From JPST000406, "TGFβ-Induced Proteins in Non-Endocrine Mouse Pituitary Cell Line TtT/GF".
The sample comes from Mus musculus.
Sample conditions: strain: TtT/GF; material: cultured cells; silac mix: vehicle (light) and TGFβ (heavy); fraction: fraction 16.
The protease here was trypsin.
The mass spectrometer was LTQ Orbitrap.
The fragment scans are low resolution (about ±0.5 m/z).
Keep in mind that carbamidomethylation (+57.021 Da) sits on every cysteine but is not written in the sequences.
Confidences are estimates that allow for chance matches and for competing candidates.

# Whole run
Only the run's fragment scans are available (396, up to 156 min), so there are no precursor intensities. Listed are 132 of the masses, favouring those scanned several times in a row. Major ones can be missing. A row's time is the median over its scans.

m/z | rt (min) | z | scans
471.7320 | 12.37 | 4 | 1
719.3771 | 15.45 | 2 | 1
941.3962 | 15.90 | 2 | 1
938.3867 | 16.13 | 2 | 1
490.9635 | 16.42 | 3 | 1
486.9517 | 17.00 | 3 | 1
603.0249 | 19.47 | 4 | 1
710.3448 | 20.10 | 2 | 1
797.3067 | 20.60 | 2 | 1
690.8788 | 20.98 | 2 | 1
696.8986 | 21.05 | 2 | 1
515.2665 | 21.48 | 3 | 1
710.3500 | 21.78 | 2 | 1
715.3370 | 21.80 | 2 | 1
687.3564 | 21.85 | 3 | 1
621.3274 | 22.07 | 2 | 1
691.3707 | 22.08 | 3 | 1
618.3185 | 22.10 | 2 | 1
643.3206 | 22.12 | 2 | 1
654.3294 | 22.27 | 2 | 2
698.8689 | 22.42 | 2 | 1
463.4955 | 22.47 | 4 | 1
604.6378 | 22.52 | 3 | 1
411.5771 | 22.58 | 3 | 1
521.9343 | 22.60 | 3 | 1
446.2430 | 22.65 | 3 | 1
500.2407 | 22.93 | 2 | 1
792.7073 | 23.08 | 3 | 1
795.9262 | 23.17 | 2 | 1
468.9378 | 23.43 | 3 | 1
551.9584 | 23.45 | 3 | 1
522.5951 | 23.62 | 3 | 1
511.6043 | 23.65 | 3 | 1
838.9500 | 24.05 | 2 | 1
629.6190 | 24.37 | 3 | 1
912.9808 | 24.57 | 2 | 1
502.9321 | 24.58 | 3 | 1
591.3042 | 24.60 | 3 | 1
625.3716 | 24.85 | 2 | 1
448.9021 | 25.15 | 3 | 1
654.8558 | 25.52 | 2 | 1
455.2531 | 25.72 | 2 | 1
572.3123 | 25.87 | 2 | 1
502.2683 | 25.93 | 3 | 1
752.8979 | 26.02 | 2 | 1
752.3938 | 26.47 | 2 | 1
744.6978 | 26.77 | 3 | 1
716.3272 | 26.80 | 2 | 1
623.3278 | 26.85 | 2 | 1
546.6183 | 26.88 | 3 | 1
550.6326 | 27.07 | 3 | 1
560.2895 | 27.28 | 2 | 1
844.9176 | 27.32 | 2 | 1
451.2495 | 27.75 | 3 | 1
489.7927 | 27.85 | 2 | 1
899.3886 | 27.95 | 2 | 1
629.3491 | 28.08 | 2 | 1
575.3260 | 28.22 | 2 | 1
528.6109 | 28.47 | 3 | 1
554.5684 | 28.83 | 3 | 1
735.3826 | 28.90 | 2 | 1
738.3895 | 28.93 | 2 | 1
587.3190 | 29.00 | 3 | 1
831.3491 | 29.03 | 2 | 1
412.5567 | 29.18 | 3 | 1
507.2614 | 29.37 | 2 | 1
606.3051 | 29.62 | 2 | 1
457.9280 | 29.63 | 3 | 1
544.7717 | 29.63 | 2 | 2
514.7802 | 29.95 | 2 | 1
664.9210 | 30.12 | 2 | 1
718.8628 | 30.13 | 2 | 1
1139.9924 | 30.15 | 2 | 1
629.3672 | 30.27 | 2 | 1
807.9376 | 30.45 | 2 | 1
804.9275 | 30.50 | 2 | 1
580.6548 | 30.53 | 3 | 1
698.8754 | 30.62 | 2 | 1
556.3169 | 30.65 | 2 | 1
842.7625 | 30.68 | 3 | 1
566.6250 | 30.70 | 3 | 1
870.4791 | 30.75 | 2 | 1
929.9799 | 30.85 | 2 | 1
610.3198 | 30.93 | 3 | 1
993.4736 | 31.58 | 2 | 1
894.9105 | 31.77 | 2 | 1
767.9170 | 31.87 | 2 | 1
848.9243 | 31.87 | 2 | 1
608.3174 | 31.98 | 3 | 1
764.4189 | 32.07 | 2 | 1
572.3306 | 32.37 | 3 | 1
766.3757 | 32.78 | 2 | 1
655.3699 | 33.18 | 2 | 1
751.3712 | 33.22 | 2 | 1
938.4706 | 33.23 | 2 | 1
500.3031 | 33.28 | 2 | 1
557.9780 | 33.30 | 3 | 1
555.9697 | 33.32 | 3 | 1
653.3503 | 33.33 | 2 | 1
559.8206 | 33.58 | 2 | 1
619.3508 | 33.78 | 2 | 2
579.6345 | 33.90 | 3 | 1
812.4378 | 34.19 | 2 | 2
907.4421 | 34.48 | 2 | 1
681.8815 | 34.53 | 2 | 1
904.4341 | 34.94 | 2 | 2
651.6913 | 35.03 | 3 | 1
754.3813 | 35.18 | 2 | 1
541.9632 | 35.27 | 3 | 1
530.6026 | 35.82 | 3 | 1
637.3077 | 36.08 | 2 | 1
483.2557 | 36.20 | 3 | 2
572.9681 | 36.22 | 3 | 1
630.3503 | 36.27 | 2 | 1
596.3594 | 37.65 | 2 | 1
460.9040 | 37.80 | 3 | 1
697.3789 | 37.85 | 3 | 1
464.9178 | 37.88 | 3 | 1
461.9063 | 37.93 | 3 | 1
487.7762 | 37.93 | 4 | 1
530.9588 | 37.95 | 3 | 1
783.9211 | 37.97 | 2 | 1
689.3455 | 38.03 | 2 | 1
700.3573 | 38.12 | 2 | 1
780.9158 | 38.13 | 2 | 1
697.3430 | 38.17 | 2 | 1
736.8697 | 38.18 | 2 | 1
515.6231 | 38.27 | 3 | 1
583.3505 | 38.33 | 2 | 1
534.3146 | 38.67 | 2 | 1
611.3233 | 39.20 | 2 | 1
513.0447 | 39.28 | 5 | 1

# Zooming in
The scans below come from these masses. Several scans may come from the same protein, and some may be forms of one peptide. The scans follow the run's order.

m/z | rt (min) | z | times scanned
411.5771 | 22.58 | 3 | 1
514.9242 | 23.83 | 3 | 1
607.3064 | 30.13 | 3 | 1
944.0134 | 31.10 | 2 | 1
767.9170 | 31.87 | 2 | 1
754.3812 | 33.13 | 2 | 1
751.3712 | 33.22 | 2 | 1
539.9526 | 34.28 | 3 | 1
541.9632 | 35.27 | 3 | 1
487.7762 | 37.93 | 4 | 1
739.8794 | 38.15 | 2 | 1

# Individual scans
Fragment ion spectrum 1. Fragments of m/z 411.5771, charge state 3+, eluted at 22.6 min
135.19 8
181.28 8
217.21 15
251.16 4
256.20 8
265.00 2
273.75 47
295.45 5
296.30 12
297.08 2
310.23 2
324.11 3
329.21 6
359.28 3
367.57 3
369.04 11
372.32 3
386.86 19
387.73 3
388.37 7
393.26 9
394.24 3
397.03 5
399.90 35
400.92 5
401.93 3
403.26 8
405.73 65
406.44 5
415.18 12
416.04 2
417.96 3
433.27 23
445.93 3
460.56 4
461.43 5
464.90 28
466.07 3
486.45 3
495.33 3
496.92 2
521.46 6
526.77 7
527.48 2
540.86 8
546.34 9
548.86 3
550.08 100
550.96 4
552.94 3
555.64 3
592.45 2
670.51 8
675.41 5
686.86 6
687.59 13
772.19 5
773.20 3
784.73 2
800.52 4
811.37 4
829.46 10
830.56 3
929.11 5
Potential peptides:
#1 K(+6)GLVGPELHDR(+6)	high
Source protein: Plectin (Plec, Q9QXS1)
Interpreted peaks: y1 = 181.28, y3^2 = 217.21, y4^2 = 273.75, y2 = 296.30, y6^2 = 386.86, parent-18^3 = 405.73, y7^2 or y3-18 = 415.18, y3 = 433.27, b5 = 461.43, y8^2 = 464.90, y9^2 = 521.46, y4 = 546.34, y10^2 = 550.08, b7-17 = 670.51, y5 = 675.41, b7 = 687.59, b8 = 800.52, y7 = 829.46, y7 13C = 830.56

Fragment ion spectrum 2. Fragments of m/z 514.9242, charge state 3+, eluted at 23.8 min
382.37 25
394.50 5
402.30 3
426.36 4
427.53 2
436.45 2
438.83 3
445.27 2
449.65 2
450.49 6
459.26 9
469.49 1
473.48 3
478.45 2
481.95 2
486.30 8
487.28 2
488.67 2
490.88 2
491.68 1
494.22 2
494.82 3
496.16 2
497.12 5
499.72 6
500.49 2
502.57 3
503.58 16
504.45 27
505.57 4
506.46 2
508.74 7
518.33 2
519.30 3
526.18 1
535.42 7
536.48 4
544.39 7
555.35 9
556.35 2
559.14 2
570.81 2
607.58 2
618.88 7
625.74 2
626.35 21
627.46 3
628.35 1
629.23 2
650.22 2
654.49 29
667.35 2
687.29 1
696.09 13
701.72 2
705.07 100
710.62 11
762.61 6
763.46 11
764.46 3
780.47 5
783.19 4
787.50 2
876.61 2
Potential peptides:
#1 K(+6)TANDMIHAENMR(+6)	high
Source protein: Moesin (Msn, P26041)
Interpreted peaks: y3 = 426.36, y7^2 = 438.83, b8^2 = 459.26, b9^2 = 494.82, y8^2 = 504.45, b5-18 = 518.33, b5-17 = 519.30, y4 = 555.35, y4 13C = 556.35, y10^2 = 618.88, y5 = 626.35, y5 13C = 627.46, y11^2 = 654.49, b6 = 667.35, y12-18^2 = 696.09, y12^2 = 705.07, y6 = 763.46, y6 13C = 764.46, b7 = 780.47, y7 = 876.61

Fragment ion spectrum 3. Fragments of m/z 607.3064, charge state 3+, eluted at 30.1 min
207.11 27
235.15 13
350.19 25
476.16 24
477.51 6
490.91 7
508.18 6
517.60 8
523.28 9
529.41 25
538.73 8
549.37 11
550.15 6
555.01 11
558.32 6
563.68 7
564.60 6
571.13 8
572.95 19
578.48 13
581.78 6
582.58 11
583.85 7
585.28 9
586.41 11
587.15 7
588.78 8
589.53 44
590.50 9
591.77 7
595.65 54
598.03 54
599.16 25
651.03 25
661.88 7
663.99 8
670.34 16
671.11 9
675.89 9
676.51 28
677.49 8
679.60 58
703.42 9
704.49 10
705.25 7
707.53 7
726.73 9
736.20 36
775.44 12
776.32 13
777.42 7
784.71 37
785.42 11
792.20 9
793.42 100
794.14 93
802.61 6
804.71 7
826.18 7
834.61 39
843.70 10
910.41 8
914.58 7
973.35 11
Potential peptides:
#1 SFDLGHSGGTGQSISVHK(+6)	high
Source protein: Cytospin-B (Specc1, Q5SXY1)
Interpreted peaks: a2 = 207.11, b2 = 235.15, b3 = 350.19, y4 = 476.16, y11^2 = 538.73, b12^2 = 572.95, y17^3 = 578.48, y12^2 = 582.58, y5 = 589.53, y5 13C = 590.50, y13^2 = 651.03, b14-18^2 = 663.99, y6 = 676.51, y6 13C = 677.49, y14^2 = 679.60, b15-18^2 = 707.53, y15^2 = 736.20, y16^2 = 793.42, y7 = 804.71, b17^2 = 834.61

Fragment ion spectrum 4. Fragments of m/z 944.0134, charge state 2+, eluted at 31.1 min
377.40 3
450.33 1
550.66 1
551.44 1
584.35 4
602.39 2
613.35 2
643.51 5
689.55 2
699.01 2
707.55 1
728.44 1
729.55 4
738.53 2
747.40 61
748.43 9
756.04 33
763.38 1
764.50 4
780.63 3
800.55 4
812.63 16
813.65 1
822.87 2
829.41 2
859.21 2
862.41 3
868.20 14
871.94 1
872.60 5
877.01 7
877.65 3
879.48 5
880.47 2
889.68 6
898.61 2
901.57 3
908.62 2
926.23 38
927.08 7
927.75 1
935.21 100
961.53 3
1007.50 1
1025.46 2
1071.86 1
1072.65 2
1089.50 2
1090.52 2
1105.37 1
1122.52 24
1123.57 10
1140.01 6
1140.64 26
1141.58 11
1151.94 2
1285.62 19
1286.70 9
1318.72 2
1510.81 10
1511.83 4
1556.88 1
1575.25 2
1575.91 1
Potential peptides:
#1 EK(+6)LPQPVQVDPVTHCK(+6)	high
Source protein: Integrin beta-1 (Itgb1, P09055)
Interpreted peaks: b3 = 377.40, b5-18 = 584.35, b5 = 602.39, y11^2 = 643.51, y6 = 747.40, y6 13C = 748.43, y13^2 = 756.04, y14^2 = 812.63, y7 = 862.41, b15^2 = 868.20, y15^2 = 879.48, a8 = 898.61, parent-18^2 = 935.21, y8 = 961.53, y9 = 1089.50, y9 13C = 1090.52, b10-18 = 1122.52, b10 = 1140.64, b10 13C = 1141.58, y11 = 1285.62, y11 13C = 1286.70, b12-18 = 1318.72, y13 = 1510.81, y13 13C = 1511.83, b14-18 = 1556.88

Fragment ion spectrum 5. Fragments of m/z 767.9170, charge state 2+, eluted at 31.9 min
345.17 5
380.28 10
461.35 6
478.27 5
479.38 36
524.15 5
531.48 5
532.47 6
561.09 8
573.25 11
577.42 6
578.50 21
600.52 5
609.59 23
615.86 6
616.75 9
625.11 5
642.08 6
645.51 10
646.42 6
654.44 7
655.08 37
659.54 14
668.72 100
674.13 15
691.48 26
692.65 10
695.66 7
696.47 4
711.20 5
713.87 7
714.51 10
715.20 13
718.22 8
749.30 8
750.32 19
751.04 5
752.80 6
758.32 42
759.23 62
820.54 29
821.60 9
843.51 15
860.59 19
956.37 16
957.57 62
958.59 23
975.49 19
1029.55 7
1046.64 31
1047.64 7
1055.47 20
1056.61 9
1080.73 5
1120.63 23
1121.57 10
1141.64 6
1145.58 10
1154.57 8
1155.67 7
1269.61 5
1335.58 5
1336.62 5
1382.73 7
Potential peptides:
#1 LLYVADTNNHQIK(+6)	high
Source protein: NHL repeat-containing protein 2 (Nhlrc2, Q8BZW8)
Interpreted peaks: y6^2 = 380.28, a4 = 461.35, y8-18^2 = 479.38, y4 = 531.48, a5 = 532.47, y10^2 = 573.25, y5 = 645.51, y11^2 = 655.08, y7-17 = 843.51, y7 = 860.59, y8 = 975.49, y9-17 = 1029.55, y9 = 1046.64, y9 13C = 1047.64, b10 = 1141.64, y10 = 1145.58, b11 = 1269.61, b12 = 1382.73

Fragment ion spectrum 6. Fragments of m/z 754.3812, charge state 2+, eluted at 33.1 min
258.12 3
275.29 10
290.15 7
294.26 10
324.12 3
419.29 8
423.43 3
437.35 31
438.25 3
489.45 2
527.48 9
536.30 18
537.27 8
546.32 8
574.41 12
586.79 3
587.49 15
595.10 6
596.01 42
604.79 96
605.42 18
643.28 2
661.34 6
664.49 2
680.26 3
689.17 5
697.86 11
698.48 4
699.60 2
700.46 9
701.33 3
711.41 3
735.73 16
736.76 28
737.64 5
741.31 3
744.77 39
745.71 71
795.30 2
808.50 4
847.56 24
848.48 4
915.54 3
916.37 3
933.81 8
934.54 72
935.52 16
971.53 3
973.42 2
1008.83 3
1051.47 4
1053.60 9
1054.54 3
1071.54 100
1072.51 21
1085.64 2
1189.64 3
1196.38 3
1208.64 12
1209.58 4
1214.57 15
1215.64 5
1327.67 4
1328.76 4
Potential peptides:
#1 IWHHSFYNELR(+6)	high
Source protein: Actin, aortic smooth muscle (Acta2, P62737) (or a close relative)
Interpreted peaks: y2 = 294.26, b3-18 = 419.29, y3 = 423.43, b3 = 437.35, b3 13C = 438.25, y8-18^2 = 527.48, y8^2 = 536.30, a4 = 546.32, b4 = 574.41, y9-18^2 = 596.01, y9^2 = 604.79, b5-18 = 643.28, b5 = 661.34, y10^2 = 697.86, y5 = 700.46, y5 13C = 701.33, parent-18^2 = 745.71, b6 = 808.50, y6 = 847.56, y6 13C = 848.48, y7 = 934.54, y7 13C = 935.52, b7 = 971.53, y8-18 = 1053.60, y8 = 1071.54, y8 13C = 1072.51, b8 = 1085.64, y9 = 1208.64, y9 13C = 1209.58, b9 = 1214.57, b9 13C = 1215.64, b10 = 1327.67, b10 13C = 1328.76

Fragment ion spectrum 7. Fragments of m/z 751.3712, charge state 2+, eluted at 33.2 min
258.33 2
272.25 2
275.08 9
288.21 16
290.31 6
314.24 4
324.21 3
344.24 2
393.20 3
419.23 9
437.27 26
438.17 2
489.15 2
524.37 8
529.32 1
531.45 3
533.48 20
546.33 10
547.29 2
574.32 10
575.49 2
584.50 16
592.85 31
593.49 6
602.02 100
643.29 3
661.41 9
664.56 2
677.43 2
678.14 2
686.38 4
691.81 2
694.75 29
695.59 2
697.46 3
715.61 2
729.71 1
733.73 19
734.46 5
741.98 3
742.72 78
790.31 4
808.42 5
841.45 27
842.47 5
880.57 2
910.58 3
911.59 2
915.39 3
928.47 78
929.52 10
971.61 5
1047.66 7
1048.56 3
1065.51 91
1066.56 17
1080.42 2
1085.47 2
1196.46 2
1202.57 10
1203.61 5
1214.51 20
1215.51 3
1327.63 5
Relative to scan 6, the neutral mass is about 6.02 Da lighter. Recurring here: that scan's b3, b4, b5, b6, b7, b8, b9 and b10. Moved by the same mass, divided by the ion's charge: that scan's y2 to 288.21, y6 to 841.45, y7 to 928.47, y8 to 1065.51, y8^2 to 533.48.
Potential peptides:
#1 IWHHSFYNELR	high
Source protein: Actin, aortic smooth muscle (Acta2, P62737) (or a close relative)
Interpreted peaks: a2 = 272.25, y2 = 288.21, b3-18 = 419.23, b3 = 437.27, b3 13C = 438.17, y8-18^2 = 524.37, y4 = 531.45, y8^2 = 533.48, a4 = 546.33, b4 = 574.32, b4 13C = 575.49, y9-18^2 = 592.85, y9^2 = 602.02, b5-18 = 643.29, b5 = 661.41, y5-17 = 677.43, y10^2 = 694.75, parent-18^2 = 742.72, b6-18 = 790.31, b6 = 808.42, y6 = 841.45, y6 13C = 842.47, y7-18 = 910.58, y7-18 13C = 911.59, y7 = 928.47, y7 13C = 929.52, b7 = 971.61, y8-18 = 1047.66, y8 = 1065.51, y8 13C = 1066.56, b8 = 1085.47, y9 = 1202.57, y9 13C = 1203.61, b9 = 1214.51, b9 13C = 1215.51, b10 = 1327.63

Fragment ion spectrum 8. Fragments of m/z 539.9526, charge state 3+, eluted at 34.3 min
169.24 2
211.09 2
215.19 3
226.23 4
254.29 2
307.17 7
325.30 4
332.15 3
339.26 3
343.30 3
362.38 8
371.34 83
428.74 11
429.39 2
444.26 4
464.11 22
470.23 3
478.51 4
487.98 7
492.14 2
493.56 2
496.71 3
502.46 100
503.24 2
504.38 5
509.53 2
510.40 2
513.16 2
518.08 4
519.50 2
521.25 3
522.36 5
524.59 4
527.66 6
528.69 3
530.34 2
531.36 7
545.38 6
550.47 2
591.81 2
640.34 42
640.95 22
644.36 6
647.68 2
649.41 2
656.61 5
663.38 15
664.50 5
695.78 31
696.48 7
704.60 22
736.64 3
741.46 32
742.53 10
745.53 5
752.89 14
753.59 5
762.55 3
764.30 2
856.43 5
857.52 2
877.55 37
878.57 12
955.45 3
Potential peptides:
#1 LPQPVQVDPVTHCK	high
Source protein: Integrin beta-1 (Itgb1, P09055)
Interpreted peaks: y2 = 307.17, b3 = 339.26, y6^2 = 371.34, y7^2 = 428.74, y3 = 444.26, y12-18^3 = 464.11, y13^3 = 502.46, y4 = 545.38, y10^2 = 591.81, y11^2 = 640.34, y5 = 644.36, b6 = 663.38, b6 13C = 664.50, y12^2 = 704.60, y6 = 741.46, y6 13C = 742.53, y13^2 = 752.89, b7 = 762.55, y7 = 856.43, y7 13C = 857.52, b8 = 877.55, b8 13C = 878.57, y8 = 955.45

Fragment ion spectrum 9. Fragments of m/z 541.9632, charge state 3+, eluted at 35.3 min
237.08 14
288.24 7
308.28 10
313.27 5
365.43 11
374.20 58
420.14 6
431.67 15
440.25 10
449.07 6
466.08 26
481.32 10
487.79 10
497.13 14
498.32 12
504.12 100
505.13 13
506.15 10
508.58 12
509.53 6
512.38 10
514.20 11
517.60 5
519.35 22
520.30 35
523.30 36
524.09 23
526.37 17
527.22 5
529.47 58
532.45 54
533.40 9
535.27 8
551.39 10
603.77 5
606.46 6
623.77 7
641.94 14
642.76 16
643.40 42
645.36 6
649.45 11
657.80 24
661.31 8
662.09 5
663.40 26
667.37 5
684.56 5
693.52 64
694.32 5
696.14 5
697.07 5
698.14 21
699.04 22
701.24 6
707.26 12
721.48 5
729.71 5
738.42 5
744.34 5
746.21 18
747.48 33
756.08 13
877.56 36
Relative to scan 8, this peptide measures about 6.03 Da heavier. Recurring here: scan 8's b6 and b8. Shifted by that mass, divided by the ion's charge: that scan's y2 to 313.27, y4 to 551.39, y6 to 747.48, y6^2 to 374.20, y7^2 to 431.67.
Potential peptides:
#1 LPQPVQVDPVTHCK(+6)	fairly high
Source protein: Integrin beta-1 (Itgb1, P09055)
Interpreted peaks: y2 = 313.27, y6^2 = 374.20, y7^2 = 431.67, y8^2 = 481.32, b9^2 = 487.79, b5 = 535.27, y4 = 551.39, y11^2 = 643.40, b6-18 = 645.36, b6 = 663.40, y6 = 747.48, y13^2 = 756.08, b8 = 877.56

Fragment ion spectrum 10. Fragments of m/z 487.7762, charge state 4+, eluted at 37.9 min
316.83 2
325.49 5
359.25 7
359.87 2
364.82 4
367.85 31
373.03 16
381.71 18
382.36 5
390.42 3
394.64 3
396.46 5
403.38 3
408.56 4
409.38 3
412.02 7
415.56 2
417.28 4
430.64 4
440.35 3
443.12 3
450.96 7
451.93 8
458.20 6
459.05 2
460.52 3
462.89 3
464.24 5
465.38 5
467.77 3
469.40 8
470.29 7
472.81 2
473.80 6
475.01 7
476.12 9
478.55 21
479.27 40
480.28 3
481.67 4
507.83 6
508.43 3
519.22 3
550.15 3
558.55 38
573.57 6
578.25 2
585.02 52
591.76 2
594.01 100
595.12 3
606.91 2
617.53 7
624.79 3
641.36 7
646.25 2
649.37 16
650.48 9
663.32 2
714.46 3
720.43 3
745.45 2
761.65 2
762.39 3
Potential peptides:
#1 VIHGNQIATNGVVHVIDR(+6)	high
Source protein: Periostin (Postn, Q62009)
Interpreted peaks: b7^2 = 381.71, y10^2 = 558.55, y11-18^2 = 585.02, y11^2 = 594.01, b6 = 649.37

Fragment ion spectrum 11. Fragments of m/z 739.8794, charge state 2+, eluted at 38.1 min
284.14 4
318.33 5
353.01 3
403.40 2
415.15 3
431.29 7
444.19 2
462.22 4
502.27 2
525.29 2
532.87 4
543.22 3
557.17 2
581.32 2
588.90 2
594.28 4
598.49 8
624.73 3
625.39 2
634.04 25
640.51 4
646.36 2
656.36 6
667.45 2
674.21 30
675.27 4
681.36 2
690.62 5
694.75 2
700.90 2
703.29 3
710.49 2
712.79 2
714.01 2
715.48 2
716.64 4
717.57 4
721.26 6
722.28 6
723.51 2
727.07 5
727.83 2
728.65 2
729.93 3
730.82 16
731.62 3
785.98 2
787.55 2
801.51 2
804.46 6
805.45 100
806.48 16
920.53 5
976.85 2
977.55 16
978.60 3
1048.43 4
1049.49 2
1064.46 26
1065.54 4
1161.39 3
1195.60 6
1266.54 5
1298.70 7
Potential peptides:
#1 VLAMSGDPNYLHR(+6)	high
Source protein: Serine/threonine-protein phosphatase 2A 65 kDa regulatory subunit A alpha isoform (Ppp2r1a, Q76MZ3)
Interpreted peaks: b3 = 284.14, y2 = 318.33, b4 = 415.15, y3 = 431.29, y9^2 = 532.87, y4 = 594.28, y10^2 = 598.49, y11^2 = 634.04, b7-18 = 656.36, b7 = 674.21, b7 13C = 675.27, parent-18^2 = 730.82, y6 = 805.45, y6 13C = 806.48, y7 = 920.53, y8 = 977.55, y8 13C = 978.60, b10 = 1048.43, b10 13C = 1049.49, y9 = 1064.46, y9 13C = 1065.54, b11 = 1161.39, y10 = 1195.60, y11 = 1266.54, b12 = 1298.70

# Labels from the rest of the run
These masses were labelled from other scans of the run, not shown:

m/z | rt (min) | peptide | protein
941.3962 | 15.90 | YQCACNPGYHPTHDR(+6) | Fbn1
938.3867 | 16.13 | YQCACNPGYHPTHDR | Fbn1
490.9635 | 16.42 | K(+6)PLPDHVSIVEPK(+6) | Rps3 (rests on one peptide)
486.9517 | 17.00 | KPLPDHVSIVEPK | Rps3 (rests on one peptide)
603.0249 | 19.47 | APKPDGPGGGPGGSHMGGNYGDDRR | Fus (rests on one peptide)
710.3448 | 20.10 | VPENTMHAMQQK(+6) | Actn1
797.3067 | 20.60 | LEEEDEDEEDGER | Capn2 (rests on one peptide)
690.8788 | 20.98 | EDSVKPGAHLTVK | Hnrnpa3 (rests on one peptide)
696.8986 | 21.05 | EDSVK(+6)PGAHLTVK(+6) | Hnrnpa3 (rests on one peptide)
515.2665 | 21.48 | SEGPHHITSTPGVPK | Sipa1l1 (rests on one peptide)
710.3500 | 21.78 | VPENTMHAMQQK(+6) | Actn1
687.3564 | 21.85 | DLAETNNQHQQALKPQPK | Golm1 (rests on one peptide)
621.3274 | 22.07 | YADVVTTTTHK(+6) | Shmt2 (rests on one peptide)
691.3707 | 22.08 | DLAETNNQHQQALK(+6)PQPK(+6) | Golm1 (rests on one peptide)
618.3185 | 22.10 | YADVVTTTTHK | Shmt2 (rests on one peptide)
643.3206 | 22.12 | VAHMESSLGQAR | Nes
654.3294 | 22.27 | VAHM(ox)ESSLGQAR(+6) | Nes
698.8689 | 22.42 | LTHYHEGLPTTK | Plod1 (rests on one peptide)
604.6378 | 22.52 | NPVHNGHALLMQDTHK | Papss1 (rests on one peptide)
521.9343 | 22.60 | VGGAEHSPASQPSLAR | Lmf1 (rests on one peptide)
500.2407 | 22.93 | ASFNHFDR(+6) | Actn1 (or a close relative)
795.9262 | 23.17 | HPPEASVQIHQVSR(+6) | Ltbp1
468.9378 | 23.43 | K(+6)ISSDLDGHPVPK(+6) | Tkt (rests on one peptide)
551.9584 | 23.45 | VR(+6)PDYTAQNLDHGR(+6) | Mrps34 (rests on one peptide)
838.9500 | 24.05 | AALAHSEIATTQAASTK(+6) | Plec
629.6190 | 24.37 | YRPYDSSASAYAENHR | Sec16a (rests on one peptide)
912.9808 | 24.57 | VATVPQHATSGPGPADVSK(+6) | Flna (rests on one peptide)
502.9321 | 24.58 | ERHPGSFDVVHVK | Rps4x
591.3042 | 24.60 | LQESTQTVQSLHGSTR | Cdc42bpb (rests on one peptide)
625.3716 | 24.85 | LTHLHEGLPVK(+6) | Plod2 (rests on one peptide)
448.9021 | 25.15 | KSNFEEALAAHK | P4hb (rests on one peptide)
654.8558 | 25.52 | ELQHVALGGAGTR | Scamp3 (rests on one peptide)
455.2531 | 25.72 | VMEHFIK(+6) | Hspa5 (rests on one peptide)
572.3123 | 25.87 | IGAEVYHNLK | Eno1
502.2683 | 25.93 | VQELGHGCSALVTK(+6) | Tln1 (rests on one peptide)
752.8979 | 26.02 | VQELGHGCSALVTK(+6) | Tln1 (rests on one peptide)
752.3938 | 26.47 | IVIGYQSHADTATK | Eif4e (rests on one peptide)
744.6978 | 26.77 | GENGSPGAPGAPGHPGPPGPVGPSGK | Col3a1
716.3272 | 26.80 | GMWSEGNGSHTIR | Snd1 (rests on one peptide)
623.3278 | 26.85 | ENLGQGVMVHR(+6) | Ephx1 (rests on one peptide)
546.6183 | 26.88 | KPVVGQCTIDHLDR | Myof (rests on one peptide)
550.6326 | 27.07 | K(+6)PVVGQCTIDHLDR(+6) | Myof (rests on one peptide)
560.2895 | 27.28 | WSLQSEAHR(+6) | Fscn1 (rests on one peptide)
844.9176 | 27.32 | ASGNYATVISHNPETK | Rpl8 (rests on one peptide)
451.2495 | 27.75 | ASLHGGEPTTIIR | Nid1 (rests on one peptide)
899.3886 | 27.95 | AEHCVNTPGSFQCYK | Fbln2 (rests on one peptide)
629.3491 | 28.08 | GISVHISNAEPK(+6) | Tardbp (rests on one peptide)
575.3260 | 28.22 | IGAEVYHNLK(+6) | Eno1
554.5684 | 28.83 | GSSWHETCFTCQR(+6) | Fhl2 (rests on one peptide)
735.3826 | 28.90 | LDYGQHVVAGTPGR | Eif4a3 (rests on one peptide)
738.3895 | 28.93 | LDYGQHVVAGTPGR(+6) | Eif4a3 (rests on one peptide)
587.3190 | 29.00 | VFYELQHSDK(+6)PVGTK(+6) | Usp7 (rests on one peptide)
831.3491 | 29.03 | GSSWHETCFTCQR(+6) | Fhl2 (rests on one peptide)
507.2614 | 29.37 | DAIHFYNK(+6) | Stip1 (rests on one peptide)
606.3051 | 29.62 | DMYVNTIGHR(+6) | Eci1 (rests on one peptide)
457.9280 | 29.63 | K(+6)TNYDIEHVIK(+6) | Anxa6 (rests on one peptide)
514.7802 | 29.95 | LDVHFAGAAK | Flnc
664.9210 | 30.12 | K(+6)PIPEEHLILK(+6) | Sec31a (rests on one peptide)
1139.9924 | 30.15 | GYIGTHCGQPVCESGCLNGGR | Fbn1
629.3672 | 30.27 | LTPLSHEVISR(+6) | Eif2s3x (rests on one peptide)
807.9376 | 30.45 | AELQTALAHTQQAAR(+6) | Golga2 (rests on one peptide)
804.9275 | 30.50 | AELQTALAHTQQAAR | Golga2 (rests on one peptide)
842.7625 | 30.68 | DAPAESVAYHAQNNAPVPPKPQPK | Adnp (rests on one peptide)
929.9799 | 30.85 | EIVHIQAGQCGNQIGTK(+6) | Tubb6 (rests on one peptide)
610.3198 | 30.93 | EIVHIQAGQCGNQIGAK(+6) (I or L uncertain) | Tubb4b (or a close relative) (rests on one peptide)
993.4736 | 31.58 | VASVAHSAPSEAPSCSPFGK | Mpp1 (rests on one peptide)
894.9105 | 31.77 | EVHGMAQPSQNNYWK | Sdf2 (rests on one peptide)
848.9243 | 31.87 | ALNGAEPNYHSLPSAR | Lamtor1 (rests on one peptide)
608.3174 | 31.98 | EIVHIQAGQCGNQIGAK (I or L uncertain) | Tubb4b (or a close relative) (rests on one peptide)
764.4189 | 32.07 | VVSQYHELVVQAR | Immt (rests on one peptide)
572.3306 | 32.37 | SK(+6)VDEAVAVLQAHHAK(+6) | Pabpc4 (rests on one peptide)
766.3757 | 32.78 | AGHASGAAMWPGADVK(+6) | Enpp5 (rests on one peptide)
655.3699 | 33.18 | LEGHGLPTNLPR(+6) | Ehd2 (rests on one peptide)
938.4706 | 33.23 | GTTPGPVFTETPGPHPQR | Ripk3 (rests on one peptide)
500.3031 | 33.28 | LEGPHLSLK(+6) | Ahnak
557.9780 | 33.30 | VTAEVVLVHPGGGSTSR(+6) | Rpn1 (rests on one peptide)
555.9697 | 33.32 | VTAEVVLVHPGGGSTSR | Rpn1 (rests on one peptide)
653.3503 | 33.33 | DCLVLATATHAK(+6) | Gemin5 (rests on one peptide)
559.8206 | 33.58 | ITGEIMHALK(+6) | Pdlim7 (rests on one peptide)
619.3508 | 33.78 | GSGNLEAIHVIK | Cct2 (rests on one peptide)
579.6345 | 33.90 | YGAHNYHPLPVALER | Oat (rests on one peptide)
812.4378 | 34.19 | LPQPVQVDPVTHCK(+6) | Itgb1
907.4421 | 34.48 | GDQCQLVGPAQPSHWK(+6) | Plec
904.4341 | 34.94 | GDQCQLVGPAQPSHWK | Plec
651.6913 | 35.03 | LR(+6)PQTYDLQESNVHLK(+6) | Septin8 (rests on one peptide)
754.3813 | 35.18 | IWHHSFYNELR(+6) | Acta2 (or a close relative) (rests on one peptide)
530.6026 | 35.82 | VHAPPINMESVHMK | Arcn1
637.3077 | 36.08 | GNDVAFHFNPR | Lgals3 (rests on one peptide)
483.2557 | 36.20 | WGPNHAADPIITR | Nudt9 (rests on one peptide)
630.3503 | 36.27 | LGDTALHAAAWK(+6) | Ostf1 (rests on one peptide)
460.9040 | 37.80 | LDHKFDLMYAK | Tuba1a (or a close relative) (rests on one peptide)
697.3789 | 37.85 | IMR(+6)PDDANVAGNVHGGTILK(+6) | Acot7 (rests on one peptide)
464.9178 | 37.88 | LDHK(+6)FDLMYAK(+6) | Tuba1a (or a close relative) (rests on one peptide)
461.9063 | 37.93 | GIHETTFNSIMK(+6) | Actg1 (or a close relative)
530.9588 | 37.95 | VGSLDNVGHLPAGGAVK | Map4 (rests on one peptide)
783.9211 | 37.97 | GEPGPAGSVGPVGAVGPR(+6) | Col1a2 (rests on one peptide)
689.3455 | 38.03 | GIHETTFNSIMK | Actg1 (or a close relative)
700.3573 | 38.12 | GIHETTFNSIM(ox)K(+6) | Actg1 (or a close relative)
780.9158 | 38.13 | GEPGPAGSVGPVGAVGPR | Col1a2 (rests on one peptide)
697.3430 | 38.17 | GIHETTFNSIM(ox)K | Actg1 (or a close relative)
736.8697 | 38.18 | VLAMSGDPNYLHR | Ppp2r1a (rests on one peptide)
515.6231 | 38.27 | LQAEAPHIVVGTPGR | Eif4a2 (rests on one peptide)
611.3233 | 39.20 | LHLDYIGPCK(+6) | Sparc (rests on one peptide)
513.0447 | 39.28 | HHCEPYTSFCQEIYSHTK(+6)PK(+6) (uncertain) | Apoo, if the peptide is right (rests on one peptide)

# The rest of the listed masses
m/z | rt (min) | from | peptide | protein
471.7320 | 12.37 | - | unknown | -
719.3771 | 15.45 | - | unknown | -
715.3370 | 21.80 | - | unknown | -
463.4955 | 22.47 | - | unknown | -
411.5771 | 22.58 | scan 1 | K(+6)GLVGPELHDR(+6) | Plec
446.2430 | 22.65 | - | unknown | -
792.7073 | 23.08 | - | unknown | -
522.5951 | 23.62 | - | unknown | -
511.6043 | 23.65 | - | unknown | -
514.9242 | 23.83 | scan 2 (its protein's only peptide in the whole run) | K(+6)TANDMIHAENMR(+6) | Msn (rests on one peptide)
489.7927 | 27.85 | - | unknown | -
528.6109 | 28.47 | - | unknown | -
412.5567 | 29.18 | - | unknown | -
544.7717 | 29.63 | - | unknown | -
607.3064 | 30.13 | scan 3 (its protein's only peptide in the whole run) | SFDLGHSGGTGQSISVHK(+6) | Specc1 (rests on one peptide)
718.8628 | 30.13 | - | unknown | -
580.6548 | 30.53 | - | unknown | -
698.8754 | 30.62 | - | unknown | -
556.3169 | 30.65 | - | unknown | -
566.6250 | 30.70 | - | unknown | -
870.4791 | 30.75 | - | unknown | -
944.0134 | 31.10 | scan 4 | EK(+6)LPQPVQVDPVTHCK(+6) | Itgb1
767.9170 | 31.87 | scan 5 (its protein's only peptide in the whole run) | LLYVADTNNHQIK(+6) | Nhlrc2 (rests on one peptide)
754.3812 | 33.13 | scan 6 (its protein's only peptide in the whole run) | IWHHSFYNELR(+6) | Acta2 (or a close relative) (rests on one peptide)
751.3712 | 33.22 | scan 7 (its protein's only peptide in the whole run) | IWHHSFYNELR | Acta2 (or a close relative) (rests on one peptide)
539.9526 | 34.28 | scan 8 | LPQPVQVDPVTHCK | Itgb1
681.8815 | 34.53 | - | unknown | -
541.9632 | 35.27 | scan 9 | LPQPVQVDPVTHCK(+6) | Itgb1
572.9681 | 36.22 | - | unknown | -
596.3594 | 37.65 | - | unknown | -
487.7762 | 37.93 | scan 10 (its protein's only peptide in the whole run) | VIHGNQIATNGVVHVIDR(+6) | Postn (rests on one peptide)
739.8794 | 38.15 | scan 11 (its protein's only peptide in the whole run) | VLAMSGDPNYLHR(+6) | Ppp2r1a (rests on one peptide)
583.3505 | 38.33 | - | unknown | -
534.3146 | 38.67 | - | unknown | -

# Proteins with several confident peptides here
- Scans 4, 8 and 9: 2 peptides of Integrin beta-1 (Itgb1, P09055). These scans cover residues 677-692 of its 798 residues.